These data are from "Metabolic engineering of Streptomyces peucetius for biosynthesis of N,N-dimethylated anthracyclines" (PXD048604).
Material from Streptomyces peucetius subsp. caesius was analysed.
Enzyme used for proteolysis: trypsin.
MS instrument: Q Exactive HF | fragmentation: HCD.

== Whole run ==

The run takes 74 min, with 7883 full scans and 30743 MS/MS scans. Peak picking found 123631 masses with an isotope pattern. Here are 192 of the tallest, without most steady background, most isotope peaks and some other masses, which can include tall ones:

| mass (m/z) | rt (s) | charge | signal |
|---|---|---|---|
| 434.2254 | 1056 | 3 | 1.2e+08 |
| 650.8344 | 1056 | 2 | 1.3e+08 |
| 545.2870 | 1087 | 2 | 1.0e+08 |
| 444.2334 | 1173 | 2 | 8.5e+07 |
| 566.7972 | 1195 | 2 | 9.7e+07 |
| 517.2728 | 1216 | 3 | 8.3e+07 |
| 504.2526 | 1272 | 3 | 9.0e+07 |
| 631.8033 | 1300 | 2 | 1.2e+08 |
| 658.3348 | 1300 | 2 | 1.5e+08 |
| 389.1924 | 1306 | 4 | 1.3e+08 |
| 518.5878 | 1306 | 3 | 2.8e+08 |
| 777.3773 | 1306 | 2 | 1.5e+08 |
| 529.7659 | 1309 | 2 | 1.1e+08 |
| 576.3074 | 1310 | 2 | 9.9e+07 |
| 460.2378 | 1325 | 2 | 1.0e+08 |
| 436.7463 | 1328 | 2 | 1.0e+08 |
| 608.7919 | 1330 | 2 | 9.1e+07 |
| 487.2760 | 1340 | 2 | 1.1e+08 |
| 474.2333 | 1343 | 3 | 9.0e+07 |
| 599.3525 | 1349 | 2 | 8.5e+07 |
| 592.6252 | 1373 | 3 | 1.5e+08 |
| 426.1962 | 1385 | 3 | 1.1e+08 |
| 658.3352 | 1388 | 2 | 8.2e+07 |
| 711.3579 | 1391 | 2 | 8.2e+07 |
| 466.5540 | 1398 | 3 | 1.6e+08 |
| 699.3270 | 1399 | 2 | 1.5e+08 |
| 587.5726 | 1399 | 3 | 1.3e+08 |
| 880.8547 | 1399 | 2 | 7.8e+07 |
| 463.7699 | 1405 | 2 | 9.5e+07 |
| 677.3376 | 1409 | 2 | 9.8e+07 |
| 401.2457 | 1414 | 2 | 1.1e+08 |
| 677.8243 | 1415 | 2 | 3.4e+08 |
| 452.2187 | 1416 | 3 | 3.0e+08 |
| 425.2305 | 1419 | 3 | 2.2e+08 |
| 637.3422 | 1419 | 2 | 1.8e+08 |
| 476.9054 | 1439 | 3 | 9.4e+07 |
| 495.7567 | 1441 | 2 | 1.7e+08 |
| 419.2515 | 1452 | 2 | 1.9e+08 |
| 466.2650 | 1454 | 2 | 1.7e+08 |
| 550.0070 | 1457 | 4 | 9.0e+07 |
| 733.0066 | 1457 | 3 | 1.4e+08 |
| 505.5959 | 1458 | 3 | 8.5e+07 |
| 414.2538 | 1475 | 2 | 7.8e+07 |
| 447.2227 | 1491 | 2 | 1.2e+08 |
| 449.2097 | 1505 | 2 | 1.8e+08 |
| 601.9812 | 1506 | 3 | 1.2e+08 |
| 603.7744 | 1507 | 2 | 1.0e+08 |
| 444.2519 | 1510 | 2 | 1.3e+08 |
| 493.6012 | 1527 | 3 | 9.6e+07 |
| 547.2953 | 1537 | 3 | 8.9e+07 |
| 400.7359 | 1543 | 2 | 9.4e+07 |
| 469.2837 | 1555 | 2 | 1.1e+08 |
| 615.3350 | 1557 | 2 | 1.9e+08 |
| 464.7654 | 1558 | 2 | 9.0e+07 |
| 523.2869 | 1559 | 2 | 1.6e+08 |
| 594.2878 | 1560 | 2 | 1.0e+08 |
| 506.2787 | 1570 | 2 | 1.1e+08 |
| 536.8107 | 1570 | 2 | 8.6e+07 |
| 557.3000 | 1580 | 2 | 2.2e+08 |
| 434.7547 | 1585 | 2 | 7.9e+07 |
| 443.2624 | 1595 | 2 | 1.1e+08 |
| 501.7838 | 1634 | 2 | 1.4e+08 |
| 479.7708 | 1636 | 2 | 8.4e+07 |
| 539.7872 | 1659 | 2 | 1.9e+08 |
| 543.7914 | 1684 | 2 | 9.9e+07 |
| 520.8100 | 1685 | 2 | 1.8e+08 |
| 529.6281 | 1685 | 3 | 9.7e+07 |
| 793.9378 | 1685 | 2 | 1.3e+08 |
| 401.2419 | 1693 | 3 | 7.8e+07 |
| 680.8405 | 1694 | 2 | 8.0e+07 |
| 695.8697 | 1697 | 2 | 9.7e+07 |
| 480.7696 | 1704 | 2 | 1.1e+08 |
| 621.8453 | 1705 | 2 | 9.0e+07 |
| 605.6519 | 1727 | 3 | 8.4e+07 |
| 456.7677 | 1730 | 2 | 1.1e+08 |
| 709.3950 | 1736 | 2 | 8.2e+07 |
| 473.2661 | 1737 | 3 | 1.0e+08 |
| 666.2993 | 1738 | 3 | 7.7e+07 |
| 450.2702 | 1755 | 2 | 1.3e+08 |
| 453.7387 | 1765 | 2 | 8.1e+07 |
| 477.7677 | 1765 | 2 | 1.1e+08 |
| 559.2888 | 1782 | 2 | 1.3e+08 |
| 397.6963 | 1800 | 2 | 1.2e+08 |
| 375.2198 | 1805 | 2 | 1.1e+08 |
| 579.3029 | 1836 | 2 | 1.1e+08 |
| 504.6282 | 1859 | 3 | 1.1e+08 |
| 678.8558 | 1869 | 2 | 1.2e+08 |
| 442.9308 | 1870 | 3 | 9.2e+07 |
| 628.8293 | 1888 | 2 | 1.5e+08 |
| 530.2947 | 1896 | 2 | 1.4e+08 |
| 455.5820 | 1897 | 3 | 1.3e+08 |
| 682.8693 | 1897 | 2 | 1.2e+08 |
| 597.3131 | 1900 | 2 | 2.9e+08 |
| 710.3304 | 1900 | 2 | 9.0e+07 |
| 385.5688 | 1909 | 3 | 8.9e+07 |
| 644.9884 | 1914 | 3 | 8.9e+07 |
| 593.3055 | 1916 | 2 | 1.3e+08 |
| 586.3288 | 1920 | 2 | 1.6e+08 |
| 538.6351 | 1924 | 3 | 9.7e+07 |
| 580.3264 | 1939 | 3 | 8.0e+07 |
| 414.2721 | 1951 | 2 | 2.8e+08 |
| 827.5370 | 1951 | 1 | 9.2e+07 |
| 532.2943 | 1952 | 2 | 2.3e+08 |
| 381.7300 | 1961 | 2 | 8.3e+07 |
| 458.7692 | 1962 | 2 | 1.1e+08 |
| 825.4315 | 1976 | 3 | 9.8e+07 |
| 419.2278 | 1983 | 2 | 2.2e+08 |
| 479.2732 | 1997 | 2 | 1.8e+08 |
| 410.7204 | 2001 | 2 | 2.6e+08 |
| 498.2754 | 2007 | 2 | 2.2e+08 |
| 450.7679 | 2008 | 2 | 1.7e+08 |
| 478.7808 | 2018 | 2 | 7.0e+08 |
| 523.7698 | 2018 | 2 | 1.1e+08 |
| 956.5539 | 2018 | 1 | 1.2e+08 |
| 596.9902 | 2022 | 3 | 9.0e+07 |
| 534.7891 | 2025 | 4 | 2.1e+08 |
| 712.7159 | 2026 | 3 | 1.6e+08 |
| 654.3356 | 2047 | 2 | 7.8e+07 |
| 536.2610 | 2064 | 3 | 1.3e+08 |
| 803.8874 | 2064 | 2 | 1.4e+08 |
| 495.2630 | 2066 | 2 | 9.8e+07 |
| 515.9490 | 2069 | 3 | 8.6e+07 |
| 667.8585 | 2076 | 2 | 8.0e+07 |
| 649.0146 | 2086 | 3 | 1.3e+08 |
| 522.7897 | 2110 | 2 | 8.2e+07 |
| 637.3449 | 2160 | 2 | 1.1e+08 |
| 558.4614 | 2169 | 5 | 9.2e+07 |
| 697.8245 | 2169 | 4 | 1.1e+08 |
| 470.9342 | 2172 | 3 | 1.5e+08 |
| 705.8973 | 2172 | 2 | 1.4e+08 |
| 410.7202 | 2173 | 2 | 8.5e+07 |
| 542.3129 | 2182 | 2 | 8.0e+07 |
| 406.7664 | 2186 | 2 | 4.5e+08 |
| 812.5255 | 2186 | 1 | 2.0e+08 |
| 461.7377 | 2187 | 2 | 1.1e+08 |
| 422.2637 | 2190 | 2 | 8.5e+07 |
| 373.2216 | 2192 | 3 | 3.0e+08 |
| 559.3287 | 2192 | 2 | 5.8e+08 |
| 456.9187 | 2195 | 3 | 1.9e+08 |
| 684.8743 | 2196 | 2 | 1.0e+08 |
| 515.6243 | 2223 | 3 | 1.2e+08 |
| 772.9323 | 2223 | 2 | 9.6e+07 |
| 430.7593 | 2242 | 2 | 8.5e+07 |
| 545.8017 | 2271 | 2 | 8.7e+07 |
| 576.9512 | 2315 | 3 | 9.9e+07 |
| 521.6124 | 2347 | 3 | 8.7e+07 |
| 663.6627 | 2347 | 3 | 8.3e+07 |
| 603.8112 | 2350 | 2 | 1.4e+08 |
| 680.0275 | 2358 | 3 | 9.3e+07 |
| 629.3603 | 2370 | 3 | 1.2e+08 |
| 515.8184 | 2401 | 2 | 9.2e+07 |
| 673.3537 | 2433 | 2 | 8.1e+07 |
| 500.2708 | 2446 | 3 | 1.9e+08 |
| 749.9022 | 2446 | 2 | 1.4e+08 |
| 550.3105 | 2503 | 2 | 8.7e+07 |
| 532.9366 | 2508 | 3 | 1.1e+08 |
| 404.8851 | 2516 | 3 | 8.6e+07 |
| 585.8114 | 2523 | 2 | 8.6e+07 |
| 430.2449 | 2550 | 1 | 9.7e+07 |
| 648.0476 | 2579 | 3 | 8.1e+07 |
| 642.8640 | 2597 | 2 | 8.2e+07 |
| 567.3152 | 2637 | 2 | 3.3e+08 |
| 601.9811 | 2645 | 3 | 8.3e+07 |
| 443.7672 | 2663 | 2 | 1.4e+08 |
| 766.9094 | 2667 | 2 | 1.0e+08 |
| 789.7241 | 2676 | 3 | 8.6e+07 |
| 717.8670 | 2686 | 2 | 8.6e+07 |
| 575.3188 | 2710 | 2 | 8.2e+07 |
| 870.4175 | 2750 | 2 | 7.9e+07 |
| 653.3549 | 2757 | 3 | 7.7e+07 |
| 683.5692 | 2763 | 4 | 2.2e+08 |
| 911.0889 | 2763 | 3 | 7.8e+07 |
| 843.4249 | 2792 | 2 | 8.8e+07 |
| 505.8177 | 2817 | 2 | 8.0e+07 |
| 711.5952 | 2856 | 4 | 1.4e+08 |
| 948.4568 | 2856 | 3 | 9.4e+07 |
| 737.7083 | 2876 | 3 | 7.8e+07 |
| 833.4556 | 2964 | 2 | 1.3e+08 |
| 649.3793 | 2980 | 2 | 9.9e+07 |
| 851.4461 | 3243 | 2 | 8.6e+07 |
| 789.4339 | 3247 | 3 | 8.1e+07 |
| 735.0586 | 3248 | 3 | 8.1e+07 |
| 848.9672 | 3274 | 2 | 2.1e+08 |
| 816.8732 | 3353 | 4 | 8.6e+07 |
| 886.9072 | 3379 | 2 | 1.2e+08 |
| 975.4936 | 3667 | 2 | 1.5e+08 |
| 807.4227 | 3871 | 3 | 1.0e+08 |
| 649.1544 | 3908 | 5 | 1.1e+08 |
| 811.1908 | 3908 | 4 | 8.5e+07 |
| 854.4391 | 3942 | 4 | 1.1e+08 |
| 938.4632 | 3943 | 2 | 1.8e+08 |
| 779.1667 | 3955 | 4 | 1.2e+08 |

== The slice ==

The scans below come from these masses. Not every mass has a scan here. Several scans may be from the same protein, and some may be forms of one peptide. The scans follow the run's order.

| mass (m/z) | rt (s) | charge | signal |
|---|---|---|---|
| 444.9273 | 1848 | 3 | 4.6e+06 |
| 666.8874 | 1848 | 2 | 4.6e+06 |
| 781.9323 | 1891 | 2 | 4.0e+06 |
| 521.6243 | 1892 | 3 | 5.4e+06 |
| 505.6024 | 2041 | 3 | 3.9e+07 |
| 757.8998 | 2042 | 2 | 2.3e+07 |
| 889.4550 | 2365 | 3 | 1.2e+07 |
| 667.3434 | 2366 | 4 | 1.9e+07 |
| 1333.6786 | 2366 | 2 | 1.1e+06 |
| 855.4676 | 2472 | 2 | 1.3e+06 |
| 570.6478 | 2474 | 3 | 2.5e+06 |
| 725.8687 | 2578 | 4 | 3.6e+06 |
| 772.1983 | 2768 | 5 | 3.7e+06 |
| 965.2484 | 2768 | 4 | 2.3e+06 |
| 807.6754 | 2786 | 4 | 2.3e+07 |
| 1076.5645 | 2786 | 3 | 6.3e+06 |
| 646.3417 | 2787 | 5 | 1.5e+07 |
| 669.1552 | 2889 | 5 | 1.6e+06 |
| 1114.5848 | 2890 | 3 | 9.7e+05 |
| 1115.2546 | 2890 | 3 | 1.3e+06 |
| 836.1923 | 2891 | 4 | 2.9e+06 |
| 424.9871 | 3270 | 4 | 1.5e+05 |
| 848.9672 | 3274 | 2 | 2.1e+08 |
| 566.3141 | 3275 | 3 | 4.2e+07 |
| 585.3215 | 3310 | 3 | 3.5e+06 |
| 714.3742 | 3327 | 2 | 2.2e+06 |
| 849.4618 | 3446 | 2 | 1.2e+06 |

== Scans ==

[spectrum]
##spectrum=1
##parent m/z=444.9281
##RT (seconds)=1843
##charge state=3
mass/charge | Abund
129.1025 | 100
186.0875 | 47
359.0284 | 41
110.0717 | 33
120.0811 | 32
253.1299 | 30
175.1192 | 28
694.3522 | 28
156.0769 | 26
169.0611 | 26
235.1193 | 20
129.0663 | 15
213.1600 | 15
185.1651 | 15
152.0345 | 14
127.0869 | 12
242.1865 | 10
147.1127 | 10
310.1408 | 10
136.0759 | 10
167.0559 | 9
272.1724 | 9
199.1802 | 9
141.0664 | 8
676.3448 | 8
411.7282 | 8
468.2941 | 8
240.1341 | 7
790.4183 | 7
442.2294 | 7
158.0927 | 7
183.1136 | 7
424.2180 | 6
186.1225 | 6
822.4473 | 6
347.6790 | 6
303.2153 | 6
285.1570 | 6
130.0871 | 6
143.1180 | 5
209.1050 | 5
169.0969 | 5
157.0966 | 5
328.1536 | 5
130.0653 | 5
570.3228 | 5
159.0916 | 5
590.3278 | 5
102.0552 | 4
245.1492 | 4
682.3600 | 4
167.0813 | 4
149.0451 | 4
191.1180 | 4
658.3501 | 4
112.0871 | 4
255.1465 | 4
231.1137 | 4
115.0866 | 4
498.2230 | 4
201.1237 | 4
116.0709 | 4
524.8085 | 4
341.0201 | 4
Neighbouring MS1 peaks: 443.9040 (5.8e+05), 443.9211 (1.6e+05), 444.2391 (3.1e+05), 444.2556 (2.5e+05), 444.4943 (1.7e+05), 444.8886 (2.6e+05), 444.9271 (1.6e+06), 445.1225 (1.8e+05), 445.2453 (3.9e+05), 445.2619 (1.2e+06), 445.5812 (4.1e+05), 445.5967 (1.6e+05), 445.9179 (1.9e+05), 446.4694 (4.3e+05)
Shortlist:
1) GQVIIKPGSVTPH | 99%
Protein: Elongation factor Tu (tuf, A0ABY6ICY7)
Annotation: immonium H (110.0717) | y1 (156.0769) | a2 (158.0927) | b2-NH3 (169.0611) | b2 (186.0875) | y2-H2O (235.1193) | y2 (253.1299) | b3 (285.1570) | y7(2+) (347.6790) | y8(2+) (411.7282) | internal PGSVT (442.2294) | y10(2+) (524.8085) | y7-H2O (676.3448) | y7 (694.3522) | y8 (822.4473)

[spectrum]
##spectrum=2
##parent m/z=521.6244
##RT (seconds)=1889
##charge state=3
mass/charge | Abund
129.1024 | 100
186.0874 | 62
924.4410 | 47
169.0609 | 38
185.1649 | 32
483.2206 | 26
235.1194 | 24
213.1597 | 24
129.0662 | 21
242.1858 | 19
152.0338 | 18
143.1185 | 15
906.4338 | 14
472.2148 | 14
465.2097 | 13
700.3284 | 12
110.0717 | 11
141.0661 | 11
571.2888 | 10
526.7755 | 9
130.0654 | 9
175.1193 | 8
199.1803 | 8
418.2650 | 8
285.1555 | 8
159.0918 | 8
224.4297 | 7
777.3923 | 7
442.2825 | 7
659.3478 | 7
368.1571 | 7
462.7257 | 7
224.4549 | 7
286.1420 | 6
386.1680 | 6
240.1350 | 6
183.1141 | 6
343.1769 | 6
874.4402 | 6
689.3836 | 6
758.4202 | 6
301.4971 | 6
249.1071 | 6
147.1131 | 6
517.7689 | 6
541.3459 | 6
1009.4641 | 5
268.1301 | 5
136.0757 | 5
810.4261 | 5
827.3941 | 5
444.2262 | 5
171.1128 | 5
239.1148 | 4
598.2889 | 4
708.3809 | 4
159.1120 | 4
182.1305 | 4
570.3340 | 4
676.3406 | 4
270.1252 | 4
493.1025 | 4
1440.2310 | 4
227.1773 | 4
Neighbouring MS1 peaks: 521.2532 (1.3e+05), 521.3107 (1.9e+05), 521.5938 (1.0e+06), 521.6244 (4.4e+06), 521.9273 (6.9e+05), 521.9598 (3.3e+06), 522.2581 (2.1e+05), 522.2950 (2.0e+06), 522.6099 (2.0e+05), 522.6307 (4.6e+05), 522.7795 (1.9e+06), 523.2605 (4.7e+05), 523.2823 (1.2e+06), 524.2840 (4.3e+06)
Against scan 1, the neutral mass is about 230.09 Da heavier. Recurring here: that scan's b2 and b3. Shifted by that mass, divided by the ion's charge: that scan's y1 to 386.1680 (y3 here), y2 to 483.2206 (y4 here), y7 to 924.4410 (y9 here), y7(2+) to 462.7257 (y9(2+) here), y8(2+) to 526.7755 (y10(2+) here).
Shortlist:
1) GQVIIKPGSVTPHTE | 99%
Protein: Elongation factor Tu (tuf, A0ABY6ICY7)
Annotation: immonium H (110.0717) | b2-NH3 (169.0609) | b2 (186.0874) | y2 (249.1071) | b3-NH3 (268.1301) | b3 (285.1555) | y3-H2O (368.1571) | y3 (386.1680) | y9(2+) (462.7257) | y4-H2O (465.2097) | y4 (483.2206) | y10-H2O(2+) (517.7689) | y10(2+) (526.7755) | y13(2+) (689.3836) | y8 (827.3941) | y9-H2O (906.4338) | y9 (924.4410)

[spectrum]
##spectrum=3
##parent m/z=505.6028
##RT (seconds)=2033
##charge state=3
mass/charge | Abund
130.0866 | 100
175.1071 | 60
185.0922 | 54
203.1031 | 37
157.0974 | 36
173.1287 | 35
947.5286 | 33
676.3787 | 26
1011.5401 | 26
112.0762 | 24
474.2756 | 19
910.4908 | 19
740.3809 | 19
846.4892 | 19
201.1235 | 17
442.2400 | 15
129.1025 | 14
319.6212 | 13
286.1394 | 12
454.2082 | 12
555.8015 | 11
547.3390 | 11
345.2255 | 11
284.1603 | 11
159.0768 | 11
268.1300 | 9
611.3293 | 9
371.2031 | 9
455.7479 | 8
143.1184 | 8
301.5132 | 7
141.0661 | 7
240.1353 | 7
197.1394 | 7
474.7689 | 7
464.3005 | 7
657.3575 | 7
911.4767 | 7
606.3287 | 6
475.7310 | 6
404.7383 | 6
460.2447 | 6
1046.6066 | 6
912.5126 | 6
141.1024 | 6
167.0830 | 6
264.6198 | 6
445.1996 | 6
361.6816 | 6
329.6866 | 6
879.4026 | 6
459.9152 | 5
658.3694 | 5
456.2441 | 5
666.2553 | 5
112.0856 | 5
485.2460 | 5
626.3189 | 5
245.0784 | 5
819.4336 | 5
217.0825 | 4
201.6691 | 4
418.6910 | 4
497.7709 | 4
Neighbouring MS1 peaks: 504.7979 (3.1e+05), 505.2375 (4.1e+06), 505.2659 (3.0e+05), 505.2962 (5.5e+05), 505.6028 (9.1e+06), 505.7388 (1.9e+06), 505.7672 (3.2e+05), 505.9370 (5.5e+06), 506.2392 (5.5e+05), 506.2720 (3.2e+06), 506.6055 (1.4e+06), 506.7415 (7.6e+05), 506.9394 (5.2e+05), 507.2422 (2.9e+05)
Shortlist:
1) TTTTVTGIEM[Oxidation]FR[Methyl]K | 85%
2) another sequence or form | 15%
Protein: Elongation factor Tu (tuf, A0ABY6ICY7)
Annotation: y1-H2O (129.1025) | y1-NH3 (130.0866) | internal TG-H2O (141.0661) | internal TG (159.0768) | internal TV-CO (173.1287) | a2 (175.1071) | b2-H2O (185.0922) | internal TV (201.1235) | b2 (203.1031) | b3-H2O (286.1394) | y5-H2O(2+) (361.6816) | y7(2+) (455.7479) | y3 (464.3005) | y4-CH4SO (547.3390) | y9(2+) (555.8015) | y10(2+) (606.3287) | y4 (611.3293) | y5-CH4SO (676.3787) | y5 (740.3809) | y7-CH4SO (846.4892) | y7 (910.4908) | y8 (1011.5401) | y9-CH4SO (1046.6066)

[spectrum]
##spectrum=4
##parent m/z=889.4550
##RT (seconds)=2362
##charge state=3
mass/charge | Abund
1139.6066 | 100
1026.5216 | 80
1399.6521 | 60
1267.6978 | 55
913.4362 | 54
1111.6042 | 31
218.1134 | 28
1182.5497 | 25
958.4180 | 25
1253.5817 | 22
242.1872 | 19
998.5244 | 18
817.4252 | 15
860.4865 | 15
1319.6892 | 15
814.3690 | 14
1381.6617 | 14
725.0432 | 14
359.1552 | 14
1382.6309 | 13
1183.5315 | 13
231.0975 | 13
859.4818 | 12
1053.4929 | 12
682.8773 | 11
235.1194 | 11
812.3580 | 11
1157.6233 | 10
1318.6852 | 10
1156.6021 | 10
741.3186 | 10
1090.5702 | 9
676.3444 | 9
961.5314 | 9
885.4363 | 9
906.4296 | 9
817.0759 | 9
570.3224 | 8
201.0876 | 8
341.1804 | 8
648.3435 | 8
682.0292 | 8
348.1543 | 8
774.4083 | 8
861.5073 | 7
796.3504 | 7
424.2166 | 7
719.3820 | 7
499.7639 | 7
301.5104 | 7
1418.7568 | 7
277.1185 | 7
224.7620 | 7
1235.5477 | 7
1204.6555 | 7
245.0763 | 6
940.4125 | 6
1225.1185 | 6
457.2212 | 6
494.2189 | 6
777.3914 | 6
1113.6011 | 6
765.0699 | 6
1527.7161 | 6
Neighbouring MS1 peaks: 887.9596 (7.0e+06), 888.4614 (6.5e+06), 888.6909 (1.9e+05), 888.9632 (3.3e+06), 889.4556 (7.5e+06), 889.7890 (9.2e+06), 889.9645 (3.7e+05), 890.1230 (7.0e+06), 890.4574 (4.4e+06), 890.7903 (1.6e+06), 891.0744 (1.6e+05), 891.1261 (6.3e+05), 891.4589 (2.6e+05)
Shortlist:
1) EDVERGQVIIKPGSVTPHTEFEAQ | 90%
Protein: Elongation factor Tu (tuf, A0ABY6ICY7)
Annotation: y2-NH3 (201.0876) | y2 (218.1134) | internal TE (231.0975) | internal PH (235.1194) | internal IK (242.1872) | b2 (245.0763) | internal EF (277.1185) | internal PGSV (341.1804) | internal FEA (348.1543) | b8(2+) (457.2212) | y4 (494.2189) | b12(2+) (682.8773) | internal PHTEFE (741.3186) | b7-H2O (796.3504) | b7 (814.3690) | a8 (885.4363) | b8 (913.4362) | y8-H2O (940.4125) | y8 (958.4180) | a9 (998.5244) | b9 (1026.5216) | a10 (1111.6042) | b10 (1139.6066) | b22(2+) (1225.1185) | b11 (1267.6978) | y13-NH3 (1382.6309) | y13 (1399.6521)

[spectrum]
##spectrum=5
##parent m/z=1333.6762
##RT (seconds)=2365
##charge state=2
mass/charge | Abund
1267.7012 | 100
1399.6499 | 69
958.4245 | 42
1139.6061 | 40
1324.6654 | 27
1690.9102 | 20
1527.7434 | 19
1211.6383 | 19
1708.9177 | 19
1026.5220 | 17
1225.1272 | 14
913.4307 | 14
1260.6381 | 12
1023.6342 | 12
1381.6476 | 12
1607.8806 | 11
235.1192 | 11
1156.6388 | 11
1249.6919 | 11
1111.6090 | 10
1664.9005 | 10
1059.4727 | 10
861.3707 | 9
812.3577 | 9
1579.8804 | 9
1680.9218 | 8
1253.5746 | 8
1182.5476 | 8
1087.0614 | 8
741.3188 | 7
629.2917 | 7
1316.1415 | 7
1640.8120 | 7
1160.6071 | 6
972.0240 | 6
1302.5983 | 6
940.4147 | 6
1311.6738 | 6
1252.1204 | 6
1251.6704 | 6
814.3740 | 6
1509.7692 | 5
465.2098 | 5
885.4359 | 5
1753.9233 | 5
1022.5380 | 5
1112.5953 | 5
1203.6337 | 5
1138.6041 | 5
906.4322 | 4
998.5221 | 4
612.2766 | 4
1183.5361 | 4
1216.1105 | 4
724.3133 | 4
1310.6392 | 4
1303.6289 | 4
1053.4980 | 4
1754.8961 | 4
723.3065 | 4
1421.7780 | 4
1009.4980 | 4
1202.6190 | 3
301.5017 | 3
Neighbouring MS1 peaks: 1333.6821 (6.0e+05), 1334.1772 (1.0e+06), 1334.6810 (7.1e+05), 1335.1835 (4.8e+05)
The same neutral mass as scan 4, in a different charge state and at about the same time. Shared peaks include that scan's b7, b8, b9, b10, b11, b22(2+), y8 and y13.
Shortlist:
1) EDVERGQVIIKPGSVTPHTEFEAQ | 99%
Protein: Elongation factor Tu (tuf, A0ABY6ICY7)
Annotation: internal PH (235.1192) | internal PHTE (465.2098) | internal PHTEF (612.2766) | b5 (629.2917) | y6 (724.3133) | internal PHTEFE (741.3188) | b7 (814.3740) | y7 (861.3707) | b8 (913.4307) | y8-H2O (940.4147) | y8 (958.4245) | b18(2+) (972.0240) | a9 (998.5221) | b9-NH3 (1009.4980) | b19(2+) (1022.5380) | b9 (1026.5220) | y9 (1059.4727) | b20(2+) (1087.0614) | a10 (1111.6090) | b10 (1139.6061) | b21(2+) (1160.6071) | y22-H2O(2+) (1202.6190) | y22(2+) (1211.6383) | b22-H2O(2+) (1216.1105) | b22(2+) (1225.1272) | b11-H2O (1249.6919) | b23-NH3(2+) (1252.1204) | b23(2+) (1260.6381) | b11 (1267.7012) | y12 (1302.5983) | prec-H2O(2+) (1324.6654) | y13-H2O (1381.6476) | y13 (1399.6499) | b13 (1421.7780) | y14 (1527.7434) | a15 (1579.8804) | b15 (1607.8806) | y15 (1640.8120) | a16 (1680.9218) | b16-H2O (1690.9102) | b16 (1708.9177) | y16 (1753.9233)

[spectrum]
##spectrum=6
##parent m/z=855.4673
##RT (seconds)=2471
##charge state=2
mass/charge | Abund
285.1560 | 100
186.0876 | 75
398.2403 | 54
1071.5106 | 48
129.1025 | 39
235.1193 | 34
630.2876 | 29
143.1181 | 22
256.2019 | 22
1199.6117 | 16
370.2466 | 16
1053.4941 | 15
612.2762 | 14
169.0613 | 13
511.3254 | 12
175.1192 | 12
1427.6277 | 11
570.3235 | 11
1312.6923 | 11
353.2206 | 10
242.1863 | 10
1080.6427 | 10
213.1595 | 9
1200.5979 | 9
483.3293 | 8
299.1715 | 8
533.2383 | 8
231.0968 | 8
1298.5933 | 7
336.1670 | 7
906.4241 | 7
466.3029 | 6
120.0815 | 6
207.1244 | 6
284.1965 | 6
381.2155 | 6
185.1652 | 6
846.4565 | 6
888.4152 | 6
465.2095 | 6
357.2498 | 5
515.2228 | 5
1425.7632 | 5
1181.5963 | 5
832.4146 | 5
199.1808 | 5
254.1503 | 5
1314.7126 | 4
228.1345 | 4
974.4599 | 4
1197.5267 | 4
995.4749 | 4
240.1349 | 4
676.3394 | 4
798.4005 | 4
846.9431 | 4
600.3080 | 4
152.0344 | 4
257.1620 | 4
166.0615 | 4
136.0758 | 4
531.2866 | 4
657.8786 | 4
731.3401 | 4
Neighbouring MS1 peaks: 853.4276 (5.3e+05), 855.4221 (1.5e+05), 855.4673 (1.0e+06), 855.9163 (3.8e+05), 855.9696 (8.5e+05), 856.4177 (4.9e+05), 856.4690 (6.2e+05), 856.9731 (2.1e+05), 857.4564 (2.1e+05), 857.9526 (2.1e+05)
Relative to scan 2, this peptide measures about 147.07 Da heavier. Recurring here: that scan's b2 and b3. Moved by the same mass, divided by the ion's charge: that scan's y3 to 533.2383 (y4 here), y4 to 630.2876 (y5 here), y8 to 974.4599 (y9 here), y9 to 1071.5106 (y10 here), y10(2+) to 600.3080 (y11(2+) here).
Shortlist:
1) GQVIIKPGSVTPHTEF | 99%
Protein: Elongation factor Tu (tuf, A0ABY6ICY7)
Annotation: immonium F (120.0815) | b2-NH3 (169.0613) | internal VI-CO (185.1652) | b2 (186.0876) | internal PH-CO (207.1244) | internal VI (213.1595) | internal QV (228.1345) | internal TE (231.0968) | internal PH (235.1193) | internal IK (242.1863) | a3 (257.1620) | b3 (285.1560) | internal TPH (336.1670) | a4 (370.2466) | b4-NH3 (381.2155) | b4 (398.2403) | internal PHTE (465.2095) | a5 (483.3293) | b5 (511.3254) | y4-H2O (515.2228) | y4 (533.2383) | y11(2+) (600.3080) | y5-H2O (612.2762) | y5 (630.2876) | b13(2+) (657.8786) | y6 (731.3401) | prec-H2O(2+) (846.4565) | y9 (974.4599) | y10-H2O (1053.4941) | y10 (1071.5106) | b11 (1080.6427) | y11-H2O (1181.5963) | y11 (1199.6117) | y12 (1312.6923) | y13 (1425.7632)

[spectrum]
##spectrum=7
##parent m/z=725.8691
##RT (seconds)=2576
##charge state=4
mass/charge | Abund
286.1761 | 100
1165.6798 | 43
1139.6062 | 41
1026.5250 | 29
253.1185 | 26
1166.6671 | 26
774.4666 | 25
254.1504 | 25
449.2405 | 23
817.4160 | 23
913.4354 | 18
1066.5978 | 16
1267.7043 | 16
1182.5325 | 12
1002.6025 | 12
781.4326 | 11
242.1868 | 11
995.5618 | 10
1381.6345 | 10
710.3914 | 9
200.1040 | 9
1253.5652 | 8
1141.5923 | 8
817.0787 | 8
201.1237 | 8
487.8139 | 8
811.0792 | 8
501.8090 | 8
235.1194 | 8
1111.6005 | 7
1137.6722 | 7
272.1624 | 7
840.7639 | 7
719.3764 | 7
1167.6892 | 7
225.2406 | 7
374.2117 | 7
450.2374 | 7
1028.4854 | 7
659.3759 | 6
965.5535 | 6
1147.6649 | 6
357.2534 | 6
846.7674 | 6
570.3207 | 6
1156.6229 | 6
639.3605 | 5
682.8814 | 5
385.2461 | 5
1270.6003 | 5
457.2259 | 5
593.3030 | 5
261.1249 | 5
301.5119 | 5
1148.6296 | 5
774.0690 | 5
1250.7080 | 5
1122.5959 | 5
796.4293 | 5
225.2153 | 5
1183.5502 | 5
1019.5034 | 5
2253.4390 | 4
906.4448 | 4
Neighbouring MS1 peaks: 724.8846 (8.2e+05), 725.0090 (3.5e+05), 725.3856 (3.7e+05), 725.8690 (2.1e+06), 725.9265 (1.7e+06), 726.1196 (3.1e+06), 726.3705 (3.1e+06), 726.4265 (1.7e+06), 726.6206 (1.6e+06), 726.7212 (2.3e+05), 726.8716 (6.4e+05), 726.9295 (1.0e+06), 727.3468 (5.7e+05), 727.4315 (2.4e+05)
Compared with scan 4, this peptide measures about 234.10 Da heavier. The peaks in common include that scan's b8, b8(2+), b9, b10, b11 and b12(2+).
Shortlist:
1) EDVERGQVIIKPGSVTPHTEFEAQAY | 90%
Protein: Elongation factor Tu (tuf, A0ABY6ICY7)
Annotation: y2 (253.1185) | b8(2+) (457.2259) | b16(3+) (570.3207) | b12(2+) (682.8814) | b21(3+) (774.0690) | b22(3+) (817.0787) | b22(3+) isotope (817.4160) | b23(3+) (840.7639) | b8 (913.4354) | b9 (1026.5250) | b10 (1139.6062) | b11 (1267.7043)

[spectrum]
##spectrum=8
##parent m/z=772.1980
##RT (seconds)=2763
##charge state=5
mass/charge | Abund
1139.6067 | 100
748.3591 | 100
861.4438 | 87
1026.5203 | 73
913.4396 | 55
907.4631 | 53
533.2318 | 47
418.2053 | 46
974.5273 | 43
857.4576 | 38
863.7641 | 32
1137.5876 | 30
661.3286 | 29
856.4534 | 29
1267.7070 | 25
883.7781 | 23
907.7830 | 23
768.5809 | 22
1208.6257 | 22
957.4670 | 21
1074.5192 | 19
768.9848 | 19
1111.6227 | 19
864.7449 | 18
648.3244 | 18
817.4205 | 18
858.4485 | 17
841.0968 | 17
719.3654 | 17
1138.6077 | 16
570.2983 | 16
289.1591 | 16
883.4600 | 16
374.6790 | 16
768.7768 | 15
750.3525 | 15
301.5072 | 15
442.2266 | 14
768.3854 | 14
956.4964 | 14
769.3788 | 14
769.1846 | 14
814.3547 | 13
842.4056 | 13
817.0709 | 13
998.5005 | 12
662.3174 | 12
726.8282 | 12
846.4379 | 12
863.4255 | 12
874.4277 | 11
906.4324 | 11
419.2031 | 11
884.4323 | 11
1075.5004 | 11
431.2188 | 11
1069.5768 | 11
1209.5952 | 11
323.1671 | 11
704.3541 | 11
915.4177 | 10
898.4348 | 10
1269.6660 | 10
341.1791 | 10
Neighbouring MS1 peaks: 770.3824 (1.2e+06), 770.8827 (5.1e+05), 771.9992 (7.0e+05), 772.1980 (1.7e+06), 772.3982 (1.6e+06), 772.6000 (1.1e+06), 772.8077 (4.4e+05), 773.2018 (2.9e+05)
Shortlist:
1) EDVERGQVIIKPGSVTPHTEFEAQAYILSKDEGGR selected as M+1 | 90%
Protein: Elongation factor Tu (tuf, A0ABY6ICY7)
Annotation: y3 (289.1591) | internal PGSV (341.1791) | y7(2+) (374.6790) | y4 (418.2053) | y8(2+) (431.2188) | internal PGSVT (442.2266) | y5 (533.2318) | b10(2+) (570.2983) | y6 (661.3286) | y13(2+) (704.3541) | y7 (748.3591) | y20(3+) (750.3525) | prec-H2O(5+) (768.3854) | prec-NH3(5+) (768.5809) | prec-NH3(5+) isotope (768.7768) | b7 (814.3547) | b22(3+) (817.0709) | y15(2+) (842.4056) | b16-NH3(2+) (846.4379) | y8 (861.4438) | y24(3+) (863.7641) | b24(3+) (883.4600) | y16-NH3(2+) (898.4348) | b8 (913.4396) | y17(2+) (957.4670) | y9 (974.5273) | b9 (1026.5203) | y19(2+) (1074.5192) | y10 (1137.5876) | b10 (1139.6067) | y11 (1208.6257) | y22-NH3(2+) (1209.5952) | b11 (1267.7070)

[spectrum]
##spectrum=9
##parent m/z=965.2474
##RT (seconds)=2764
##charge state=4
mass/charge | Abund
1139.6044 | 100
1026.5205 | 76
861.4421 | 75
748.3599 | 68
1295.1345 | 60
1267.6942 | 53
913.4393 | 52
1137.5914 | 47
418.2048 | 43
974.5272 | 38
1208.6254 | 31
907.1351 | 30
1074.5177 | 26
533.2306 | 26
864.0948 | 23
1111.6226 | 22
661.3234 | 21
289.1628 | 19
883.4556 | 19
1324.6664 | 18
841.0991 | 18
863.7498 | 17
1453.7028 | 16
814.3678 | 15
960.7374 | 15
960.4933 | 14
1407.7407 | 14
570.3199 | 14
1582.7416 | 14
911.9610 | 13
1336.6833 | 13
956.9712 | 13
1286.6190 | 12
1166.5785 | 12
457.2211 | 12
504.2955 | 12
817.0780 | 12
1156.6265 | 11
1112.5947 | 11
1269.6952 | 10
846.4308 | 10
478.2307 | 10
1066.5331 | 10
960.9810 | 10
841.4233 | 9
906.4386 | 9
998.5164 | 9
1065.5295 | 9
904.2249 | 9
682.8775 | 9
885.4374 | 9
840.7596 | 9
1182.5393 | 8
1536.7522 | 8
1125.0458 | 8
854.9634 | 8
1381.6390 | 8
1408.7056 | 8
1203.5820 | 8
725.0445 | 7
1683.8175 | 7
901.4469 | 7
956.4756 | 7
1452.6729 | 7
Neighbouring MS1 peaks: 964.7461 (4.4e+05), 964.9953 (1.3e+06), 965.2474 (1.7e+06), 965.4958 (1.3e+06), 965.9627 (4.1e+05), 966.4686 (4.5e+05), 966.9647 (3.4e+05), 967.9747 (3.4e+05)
Shortlist:
1) EDVERGQVIIKPGSVTPHTEFEAQAYILSKDEGGR selected as M+2 | 99%
Protein: Elongation factor Tu (tuf, A0ABY6ICY7)
Annotation: y3 (289.1628) | y4 (418.2048) | b8(2+) (457.2211) | y5 (533.2306) | b16(3+) (570.3199) | y6 (661.3234) | b12(2+) (682.8775) | b20(3+) (725.0445) | y7 (748.3599) | b7 (814.3678) | b22(3+) (817.0780) | b23(3+) (840.7596) | b23(3+) isotope (841.0991) | b16(2+) (854.9634) | y8 (861.4421) | y24(3+) (863.7498) | b24(3+) (883.4556) | a8 (885.4374) | b25(3+) (907.1351) | b8 (913.4393) | prec-NH3(4+) (960.4933) | prec-NH3(4+) isotope (960.7374) | prec-NH3(4+) 2nd isotope (960.9810) | y9 (974.5272) | b9 (1026.5205) | y19-H2O(2+) (1065.5295) | y19(2+) (1074.5177) | y20(2+) (1125.0458) | y10 (1137.5914) | b10 (1139.6044) | y11 (1208.6254) | b11 (1267.6942) | y24-NH3(2+) (1286.6190) | y24(2+) (1295.1345) | b24(2+) (1324.6664) | y12 (1336.6833) | y13 (1407.7407) | y14 (1536.7522) | y15 (1683.8175)

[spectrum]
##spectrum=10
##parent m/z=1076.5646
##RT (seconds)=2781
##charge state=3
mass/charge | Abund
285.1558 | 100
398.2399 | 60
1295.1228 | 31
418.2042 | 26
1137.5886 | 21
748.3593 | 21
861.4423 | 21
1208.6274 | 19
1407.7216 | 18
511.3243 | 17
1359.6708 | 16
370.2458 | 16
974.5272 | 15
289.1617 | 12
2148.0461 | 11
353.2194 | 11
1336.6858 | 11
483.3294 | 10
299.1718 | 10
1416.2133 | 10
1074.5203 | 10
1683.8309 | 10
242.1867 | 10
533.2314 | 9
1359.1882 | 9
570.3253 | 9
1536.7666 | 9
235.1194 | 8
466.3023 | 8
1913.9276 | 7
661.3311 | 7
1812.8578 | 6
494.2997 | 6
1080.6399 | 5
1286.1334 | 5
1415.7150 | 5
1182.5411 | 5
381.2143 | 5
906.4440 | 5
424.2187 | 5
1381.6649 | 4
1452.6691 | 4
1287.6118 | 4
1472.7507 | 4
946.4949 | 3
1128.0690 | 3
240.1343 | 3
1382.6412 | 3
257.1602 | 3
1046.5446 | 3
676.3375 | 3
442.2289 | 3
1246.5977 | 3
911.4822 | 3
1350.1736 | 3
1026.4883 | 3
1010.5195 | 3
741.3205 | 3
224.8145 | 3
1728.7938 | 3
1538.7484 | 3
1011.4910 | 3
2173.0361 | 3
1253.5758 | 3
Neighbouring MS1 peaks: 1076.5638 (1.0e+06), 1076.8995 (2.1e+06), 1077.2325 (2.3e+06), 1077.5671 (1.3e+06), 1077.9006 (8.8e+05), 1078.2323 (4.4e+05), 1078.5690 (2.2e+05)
Relative to scan 6, the neutral mass is about 1517.75 Da heavier. The peaks in common include that scan's b3, b4, b5 and b11. Moved by the same mass, divided by the ion's charge: scan 6's y5 to 2148.0461 (y19 here), y11(2+) to 1359.1882 (y25(2+) here).
Shortlist:
1) GQVIIKPGSVTPHTEFEAQAYILSKDEGGR | 99%
Protein: Elongation factor Tu (tuf, A0ABY6ICY7)
Annotation: internal PH (235.1194) | internal IK (242.1867) | a3 (257.1602) | b3 (285.1558) | y3 (289.1617) | a4 (370.2458) | b4-NH3 (381.2143) | b4 (398.2399) | y4 (418.2042) | internal PGSVT (442.2289) | a5 (483.3294) | b5-NH3 (494.2997) | b5 (511.3243) | y5 (533.2314) | y6 (661.3311) | internal PHTEFE (741.3205) | y7 (748.3593) | y8 (861.4423) | b18(2+) (946.4949) | y9 (974.5272) | b19(2+) (1010.5195) | y19(2+) (1074.5203) | b11 (1080.6399) | y10 (1137.5886) | y11 (1208.6274) | y23(2+) (1246.5977) | y24-H2O(2+) (1286.1334) | y24(2+) (1295.1228) | y12 (1336.6858) | y25-H2O(2+) (1350.1736) | y25(2+) (1359.1882) | y13 (1407.7216) | y26(2+) (1415.7150) | y26(2+) isotope (1416.2133) | y14 (1536.7666) | y15 (1683.8309) | y17 (1913.9276) | y19 (2148.0461)

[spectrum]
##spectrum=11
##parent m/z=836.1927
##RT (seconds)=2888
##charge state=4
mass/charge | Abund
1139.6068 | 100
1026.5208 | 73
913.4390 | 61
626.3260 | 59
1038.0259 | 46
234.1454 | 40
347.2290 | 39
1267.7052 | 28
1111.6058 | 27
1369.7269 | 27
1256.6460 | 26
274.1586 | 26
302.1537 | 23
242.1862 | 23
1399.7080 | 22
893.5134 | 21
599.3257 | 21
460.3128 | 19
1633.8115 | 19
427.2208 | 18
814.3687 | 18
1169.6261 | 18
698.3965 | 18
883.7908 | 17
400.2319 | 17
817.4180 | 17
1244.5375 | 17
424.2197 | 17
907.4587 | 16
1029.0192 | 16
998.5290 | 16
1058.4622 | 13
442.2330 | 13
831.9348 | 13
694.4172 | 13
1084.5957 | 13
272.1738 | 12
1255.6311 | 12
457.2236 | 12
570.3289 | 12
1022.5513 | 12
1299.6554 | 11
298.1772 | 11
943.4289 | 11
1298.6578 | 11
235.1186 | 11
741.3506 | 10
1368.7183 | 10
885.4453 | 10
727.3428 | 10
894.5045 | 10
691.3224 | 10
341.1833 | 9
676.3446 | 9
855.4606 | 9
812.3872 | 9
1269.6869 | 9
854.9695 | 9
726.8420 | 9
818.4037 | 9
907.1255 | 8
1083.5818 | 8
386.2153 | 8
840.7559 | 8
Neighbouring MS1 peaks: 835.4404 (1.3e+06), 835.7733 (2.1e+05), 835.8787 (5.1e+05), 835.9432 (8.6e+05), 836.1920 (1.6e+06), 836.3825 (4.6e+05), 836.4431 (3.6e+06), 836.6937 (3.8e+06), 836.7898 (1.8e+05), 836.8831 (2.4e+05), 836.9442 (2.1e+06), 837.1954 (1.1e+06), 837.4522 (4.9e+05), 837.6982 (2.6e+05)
Relative to scan 7, the neutral mass is about 441.29 Da heavier. The peaks in common include that scan's b8, b8(2+), b9, b10, b11 and b23(3+). Moved by the same mass: that scan's y2 to 694.4172 (y6 here).
Shortlist:
1) EDVERGQVIIKPGSVTPHTEFEAQAYILSK | 99%
Protein: Elongation factor Tu (tuf, A0ABY6ICY7)
Annotation: y2 (234.1454) | internal PH (235.1186) | internal IK (242.1862) | internal VTP (298.1772) | internal PGSV (341.1833) | y3 (347.2290) | internal PGSVT (442.2330) | b8(2+) (457.2236) | y4 (460.3128) | y6 (694.4172) | b7 (814.3687) | y14(2+) (817.4180) | prec-NH3(4+) (831.9348) | b23(3+) (840.7559) | b16(2+) (854.9695) | a8 (885.4453) | y8 (893.5134) | b25(3+) (907.1255) | b25(3+) isotope (907.4587) | b8 (913.4390) | a9 (998.5290) | y9 (1022.5513) | b9 (1026.5208) | y19-H2O(2+) (1029.0192) | y19(2+) (1038.0259) | a10 (1111.6058) | b10 (1139.6068) | y10 (1169.6261) | b11 (1267.7052) | y11 (1298.6578) | y11 isotope (1299.6554) | y12 (1399.7080) | y14 (1633.8115)

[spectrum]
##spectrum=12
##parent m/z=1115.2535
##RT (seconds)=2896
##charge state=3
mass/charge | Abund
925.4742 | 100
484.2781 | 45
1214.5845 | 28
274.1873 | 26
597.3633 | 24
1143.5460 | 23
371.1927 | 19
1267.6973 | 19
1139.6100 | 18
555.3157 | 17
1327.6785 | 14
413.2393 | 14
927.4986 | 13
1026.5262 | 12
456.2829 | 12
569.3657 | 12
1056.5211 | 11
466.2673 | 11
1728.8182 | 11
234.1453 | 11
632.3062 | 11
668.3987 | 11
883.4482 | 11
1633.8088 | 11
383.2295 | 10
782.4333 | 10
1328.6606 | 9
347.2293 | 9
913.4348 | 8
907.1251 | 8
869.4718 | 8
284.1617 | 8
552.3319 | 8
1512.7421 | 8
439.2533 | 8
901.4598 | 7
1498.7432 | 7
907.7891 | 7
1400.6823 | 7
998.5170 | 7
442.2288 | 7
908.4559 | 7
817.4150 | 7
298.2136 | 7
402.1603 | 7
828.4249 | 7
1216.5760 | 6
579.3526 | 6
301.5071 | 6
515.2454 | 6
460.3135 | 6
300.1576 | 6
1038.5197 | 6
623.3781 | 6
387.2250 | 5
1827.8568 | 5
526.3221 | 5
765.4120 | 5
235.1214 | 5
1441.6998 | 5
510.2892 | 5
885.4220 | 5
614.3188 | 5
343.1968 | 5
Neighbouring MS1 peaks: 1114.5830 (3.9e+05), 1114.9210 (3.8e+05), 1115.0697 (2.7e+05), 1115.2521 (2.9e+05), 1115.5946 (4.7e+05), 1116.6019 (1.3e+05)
Shortlist:
1) EDVERGQVIIKPGSVTPHTEFEAQAYILSK selected as M+2 | 80%
2) EDVERGQVIIKPGSVTPHTEFEAQ[Deamidated]AYILSK selected as M+1 | 10%
Either deamidation, or the instrument picked a heavier isotope.
Protein: Elongation factor Tu (tuf, A0ABY6ICY7)
Annotation (first sequence): y2 (234.1453) | y3 (347.2293) | y4 (460.3135) | y5 (623.3781) | y14(2+) (817.4150) | y16-H2O(2+) (908.4559) | b8 (913.4348) | b9 (1026.5262) | b10 (1139.6100) | b11 (1267.6973) | b26(2+) (1441.6998) | y14 (1633.8088)

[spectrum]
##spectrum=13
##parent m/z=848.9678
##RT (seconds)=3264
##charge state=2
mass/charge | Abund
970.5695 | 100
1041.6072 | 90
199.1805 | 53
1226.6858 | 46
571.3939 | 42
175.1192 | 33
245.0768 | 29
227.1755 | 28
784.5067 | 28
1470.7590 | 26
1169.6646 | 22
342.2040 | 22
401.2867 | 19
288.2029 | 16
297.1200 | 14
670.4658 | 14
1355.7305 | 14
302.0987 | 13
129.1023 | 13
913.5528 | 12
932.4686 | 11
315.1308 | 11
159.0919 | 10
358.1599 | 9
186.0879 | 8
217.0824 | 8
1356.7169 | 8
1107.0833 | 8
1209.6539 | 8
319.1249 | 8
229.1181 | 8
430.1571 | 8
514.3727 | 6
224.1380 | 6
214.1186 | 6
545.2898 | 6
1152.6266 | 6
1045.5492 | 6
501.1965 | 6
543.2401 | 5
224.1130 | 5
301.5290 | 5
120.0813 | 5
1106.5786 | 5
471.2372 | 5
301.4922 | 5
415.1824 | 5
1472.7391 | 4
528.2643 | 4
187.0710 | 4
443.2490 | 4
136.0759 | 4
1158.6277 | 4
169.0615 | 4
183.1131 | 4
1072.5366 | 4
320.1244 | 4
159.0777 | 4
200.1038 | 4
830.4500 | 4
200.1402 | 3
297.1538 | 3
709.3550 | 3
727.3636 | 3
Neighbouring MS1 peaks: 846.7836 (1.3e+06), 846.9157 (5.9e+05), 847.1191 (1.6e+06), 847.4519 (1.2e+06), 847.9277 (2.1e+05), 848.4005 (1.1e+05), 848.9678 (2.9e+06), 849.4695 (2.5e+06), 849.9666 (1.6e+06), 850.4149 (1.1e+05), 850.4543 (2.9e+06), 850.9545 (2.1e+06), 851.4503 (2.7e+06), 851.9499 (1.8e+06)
Shortlist:
1) LLDEGQAGENVGLLLR | 99%
Protein: Elongation factor Tu (tuf, A0ABY6ICY7)
Annotation: internal EG-CO (159.0777) | internal EG-H2O (169.0615) | y1 (175.1192) | internal GQ (186.0879) | internal EG (187.0710) | a2 (199.1805) | internal QA (200.1038) | internal NV (214.1186) | internal DE-CO (217.0824) | b2 (227.1755) | internal LD (229.1181) | internal DE (245.0768) | y2 (288.2029) | internal EGQ-H2O (297.1200) | internal DEG (302.0987) | internal EGQ (315.1308) | b3 (342.2040) | internal LDE (358.1599) | y3 (401.2867) | internal LDEG (415.1824) | internal DEGQ (430.1571) | y4 (514.3727) | b5 (528.2643) | y5 (571.3939) | y6 (670.4658) | b7-H2O (709.3550) | b7 (727.3636) | y7 (784.5067) | y8 (913.5528) | y9 (970.5695) | y10 (1041.6072) | y11 (1169.6646) | y12-NH3 (1209.6539) | y12 (1226.6858) | y13 (1355.7305) | y14 (1470.7590)

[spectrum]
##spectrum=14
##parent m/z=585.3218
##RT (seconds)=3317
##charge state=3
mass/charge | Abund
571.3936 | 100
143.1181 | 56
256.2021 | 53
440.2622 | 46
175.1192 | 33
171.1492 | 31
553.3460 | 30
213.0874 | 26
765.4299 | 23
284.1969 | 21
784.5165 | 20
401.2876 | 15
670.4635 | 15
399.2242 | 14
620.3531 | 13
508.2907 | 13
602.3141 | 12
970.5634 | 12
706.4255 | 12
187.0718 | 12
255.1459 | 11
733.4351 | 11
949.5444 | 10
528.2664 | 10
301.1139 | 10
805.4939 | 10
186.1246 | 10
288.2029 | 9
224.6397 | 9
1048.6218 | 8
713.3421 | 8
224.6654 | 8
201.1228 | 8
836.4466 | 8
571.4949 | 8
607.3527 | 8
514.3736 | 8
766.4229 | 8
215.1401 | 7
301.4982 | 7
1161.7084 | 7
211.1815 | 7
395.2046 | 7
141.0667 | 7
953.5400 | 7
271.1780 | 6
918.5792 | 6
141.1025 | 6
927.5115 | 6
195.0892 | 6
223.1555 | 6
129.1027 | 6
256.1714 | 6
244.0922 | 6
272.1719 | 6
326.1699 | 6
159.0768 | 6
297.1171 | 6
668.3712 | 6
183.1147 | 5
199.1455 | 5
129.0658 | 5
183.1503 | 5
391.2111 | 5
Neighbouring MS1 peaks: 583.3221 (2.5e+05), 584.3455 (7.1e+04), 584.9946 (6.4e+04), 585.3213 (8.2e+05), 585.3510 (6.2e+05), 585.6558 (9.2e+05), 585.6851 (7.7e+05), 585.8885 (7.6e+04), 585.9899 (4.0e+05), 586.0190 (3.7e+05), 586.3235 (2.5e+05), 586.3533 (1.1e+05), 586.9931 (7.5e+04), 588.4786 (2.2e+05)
Compared with scan 13, this peptide measures about 57.02 Da heavier. The peaks in common include scan 13's y1, y2, y3, y4, y5, y6 and y9. Shifted by that mass: that scan's b2 to 284.1969, b3 to 399.2242.
Shortlist:
1) [Carbamidomethyl]-LLDEGQAGENVGLLLR | 70%
2) another sequence or form | 30%
Protein: Elongation factor Tu (tuf, A0ABY6ICY7), if the peptide is right
Annotation: internal AG (129.0658) | a1 (143.1181) | internal EG-CO (159.0768) | y1 (175.1192) | internal EG (187.0718) | internal EN (244.0922) | a2 (256.2021) | y2-NH3 (271.1780) | b2 (284.1969) | y2 (288.2029) | internal GEN (301.1139) | b3 (399.2242) | y3 (401.2876) | y4 (514.3736) | b4 (528.2664) | y5 (571.3936) | y6 (670.4635) | b6 (713.3421) | y9-NH3 (953.5400) | y9 (970.5634)

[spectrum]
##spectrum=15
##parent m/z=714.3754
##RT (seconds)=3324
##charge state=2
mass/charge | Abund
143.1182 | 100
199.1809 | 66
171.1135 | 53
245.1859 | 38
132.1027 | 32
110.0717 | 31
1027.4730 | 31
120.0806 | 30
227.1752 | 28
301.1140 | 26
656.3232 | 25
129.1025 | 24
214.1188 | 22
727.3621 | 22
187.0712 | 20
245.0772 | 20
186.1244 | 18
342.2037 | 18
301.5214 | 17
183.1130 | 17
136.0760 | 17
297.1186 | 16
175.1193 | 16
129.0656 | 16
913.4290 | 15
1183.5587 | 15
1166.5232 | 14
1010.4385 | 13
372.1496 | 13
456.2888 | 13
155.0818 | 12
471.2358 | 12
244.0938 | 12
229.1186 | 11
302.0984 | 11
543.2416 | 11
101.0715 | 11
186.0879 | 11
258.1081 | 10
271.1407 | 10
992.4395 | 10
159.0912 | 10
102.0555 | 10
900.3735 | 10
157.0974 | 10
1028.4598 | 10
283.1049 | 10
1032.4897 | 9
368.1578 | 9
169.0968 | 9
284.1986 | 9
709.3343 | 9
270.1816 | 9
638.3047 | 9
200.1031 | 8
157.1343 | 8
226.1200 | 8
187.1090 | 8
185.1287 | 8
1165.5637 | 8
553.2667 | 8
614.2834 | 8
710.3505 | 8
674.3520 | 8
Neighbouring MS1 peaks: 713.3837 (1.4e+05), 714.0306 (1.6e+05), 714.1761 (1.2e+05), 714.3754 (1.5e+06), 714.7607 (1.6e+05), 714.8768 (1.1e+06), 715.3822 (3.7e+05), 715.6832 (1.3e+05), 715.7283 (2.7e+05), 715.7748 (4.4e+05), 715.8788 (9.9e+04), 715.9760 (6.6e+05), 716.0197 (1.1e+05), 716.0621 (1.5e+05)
Compared with scan 13, this peptide measures about 269.18 Da lighter. Recurring here: that scan's b2, b3 and b7. Shifted by that mass: scan 13's y3 to 132.1027 (y1 here), y4 to 245.1859 (y2 here).
Shortlist:
1) LLDEGQAGENVGLL | 99%
Protein: Elongation factor Tu (tuf, A0ABY6ICY7)
Annotation: immonium Q (101.0715) | immonium E (102.0555) | y1 (132.1027) | a2 (199.1809) | b2 (227.1752) | y2 (245.1859) | internal AGE (258.1081) | internal VGL (270.1816) | internal NVG (271.1407) | internal GEN-H2O (283.1049) | y3-H2O (284.1986) | internal GEN (301.1140) | internal DEG (302.0984) | b3 (342.2037) | internal AGEN (372.1496) | b4 (471.2358) | b6-H2O (638.3047) | b6 (656.3232) | b7 (727.3621) | b9 (913.4290) | b10-NH3 (1010.4385) | b10 (1027.4730) | b12-H2O (1165.5637) | b12-NH3 (1166.5232) | b12 (1183.5587)

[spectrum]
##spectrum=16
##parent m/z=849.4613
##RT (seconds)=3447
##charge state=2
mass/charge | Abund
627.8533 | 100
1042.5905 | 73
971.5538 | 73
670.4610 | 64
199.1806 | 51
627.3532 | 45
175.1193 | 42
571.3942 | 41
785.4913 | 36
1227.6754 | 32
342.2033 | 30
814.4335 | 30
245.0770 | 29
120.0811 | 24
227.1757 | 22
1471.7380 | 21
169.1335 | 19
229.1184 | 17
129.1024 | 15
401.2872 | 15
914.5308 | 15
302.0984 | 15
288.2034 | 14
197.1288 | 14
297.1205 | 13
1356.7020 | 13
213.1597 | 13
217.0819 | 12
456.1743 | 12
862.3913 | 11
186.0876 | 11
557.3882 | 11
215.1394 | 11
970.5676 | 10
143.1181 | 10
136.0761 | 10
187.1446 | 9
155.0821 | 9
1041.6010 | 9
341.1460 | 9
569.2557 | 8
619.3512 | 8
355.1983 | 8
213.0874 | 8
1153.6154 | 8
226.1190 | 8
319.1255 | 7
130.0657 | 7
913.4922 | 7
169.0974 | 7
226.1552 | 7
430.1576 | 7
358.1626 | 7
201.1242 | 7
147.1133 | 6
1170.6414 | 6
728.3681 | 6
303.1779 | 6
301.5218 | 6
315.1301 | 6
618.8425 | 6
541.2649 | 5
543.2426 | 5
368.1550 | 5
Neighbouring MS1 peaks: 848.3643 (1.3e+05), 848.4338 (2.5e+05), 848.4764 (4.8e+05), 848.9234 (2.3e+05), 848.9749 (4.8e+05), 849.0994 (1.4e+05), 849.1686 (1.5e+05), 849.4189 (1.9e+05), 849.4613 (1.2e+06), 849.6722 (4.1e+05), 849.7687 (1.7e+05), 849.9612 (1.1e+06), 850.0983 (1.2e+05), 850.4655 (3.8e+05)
Relative to scan 13, this peptide measures about 0.99 Da heavier. The peaks in common include that scan's b2, b3, y1, y2, y3, y5 and y6. Shifted by that mass: scan 13's y7 to 785.4913, y8 to 914.5308, y9 to 971.5538, y10 to 1042.5905, y11 to 1170.6414.
Shortlist:
1) LLDEGQAGEN[Deamidated]VGLLLR | 99%
Protein: Elongation factor Tu (tuf, A0ABY6ICY7)
Annotation: y1 (175.1193) | internal GQ (186.0876) | a2 (199.1806) | internal LD-CO (201.1242) | internal DE-CO (217.0819) | b2 (227.1757) | internal LD (229.1184) | internal DE (245.0770) | y2 (288.2034) | internal EGQ-H2O (297.1205) | internal DEG (302.0984) | internal EGQ (315.1301) | b3 (342.2033) | internal LDE (358.1626) | y3 (401.2872) | internal DEGQ (430.1576) | y5 (571.3942) | y6 (670.4610) | y7 (785.4913) | y8 (914.5308) | y9 (971.5538) | y10 (1042.5905) | y11-NH3 (1153.6154) | y11 (1170.6414) | y12 (1227.6754) | y13 (1356.7020) | y14 (1471.7380)

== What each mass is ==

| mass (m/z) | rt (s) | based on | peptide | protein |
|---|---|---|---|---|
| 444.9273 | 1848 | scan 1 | GQVIIKPGSVTPH | tuf |
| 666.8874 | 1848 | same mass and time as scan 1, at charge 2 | GQVIIKPGSVTPH | tuf |
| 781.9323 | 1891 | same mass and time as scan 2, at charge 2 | GQVIIKPGSVTPHTE | tuf |
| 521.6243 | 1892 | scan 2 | GQVIIKPGSVTPHTE | tuf |
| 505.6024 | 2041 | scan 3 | TTTTVTGIEM[Oxidation]FR[Methyl]K | tuf |
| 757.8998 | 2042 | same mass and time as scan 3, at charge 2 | TTTTVTGIEM[Oxidation]FR[Methyl]K | tuf |
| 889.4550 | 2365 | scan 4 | EDVERGQVIIKPGSVTPHTEFEAQ | tuf |
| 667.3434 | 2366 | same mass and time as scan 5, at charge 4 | EDVERGQVIIKPGSVTPHTEFEAQ | tuf |
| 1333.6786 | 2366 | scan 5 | EDVERGQVIIKPGSVTPHTEFEAQ | tuf |
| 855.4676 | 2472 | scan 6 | GQVIIKPGSVTPHTEF | tuf |
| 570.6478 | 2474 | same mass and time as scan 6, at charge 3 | GQVIIKPGSVTPHTEF | tuf |
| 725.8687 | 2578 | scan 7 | EDVERGQVIIKPGSVTPHTEFEAQAY | tuf |
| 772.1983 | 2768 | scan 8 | EDVERGQVIIKPGSVTPHTEFEAQAYILSKDEGGR selected as M+1 | tuf |
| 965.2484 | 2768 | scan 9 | EDVERGQVIIKPGSVTPHTEFEAQAYILSKDEGGR selected as M+2 | tuf |
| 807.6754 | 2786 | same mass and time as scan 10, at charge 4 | GQVIIKPGSVTPHTEFEAQAYILSKDEGGR | tuf |
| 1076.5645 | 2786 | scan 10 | GQVIIKPGSVTPHTEFEAQAYILSKDEGGR | tuf |
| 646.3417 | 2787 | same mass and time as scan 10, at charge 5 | GQVIIKPGSVTPHTEFEAQAYILSKDEGGR | tuf |
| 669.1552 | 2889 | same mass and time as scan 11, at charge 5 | EDVERGQVIIKPGSVTPHTEFEAQAYILSK | tuf |
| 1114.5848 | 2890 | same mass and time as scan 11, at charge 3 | EDVERGQVIIKPGSVTPHTEFEAQAYILSK | tuf |
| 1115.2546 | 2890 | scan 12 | EDVERGQVIIKPGSVTPHTEFEAQAYILSK selected as M+2 (uncertain) | tuf |
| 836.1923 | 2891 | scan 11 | EDVERGQVIIKPGSVTPHTEFEAQAYILSK | tuf |
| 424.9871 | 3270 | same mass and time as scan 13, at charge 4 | LLDEGQAGENVGLLLR | tuf |
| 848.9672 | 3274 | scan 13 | LLDEGQAGENVGLLLR | tuf |
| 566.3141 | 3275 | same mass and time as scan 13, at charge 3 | LLDEGQAGENVGLLLR | tuf |
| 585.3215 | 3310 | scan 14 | [Carbamidomethyl]-LLDEGQAGENVGLLLR (uncertain) | tuf, if the peptide is right |
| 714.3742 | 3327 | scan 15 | LLDEGQAGENVGLL | tuf |
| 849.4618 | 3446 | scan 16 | LLDEGQAGEN[Deamidated]VGLLLR | tuf |

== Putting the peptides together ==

- Scans 1, 2, 3, 4, 5, 6, 7, 8, 9, 10, 11, 12, 13, 15 and 16: 11 peptides of Elongation factor Tu (tuf, A0ABY6ICY7). These scans cover residues 255-283 and 288-322 of its 397 residues. Scan 14 may belong here too.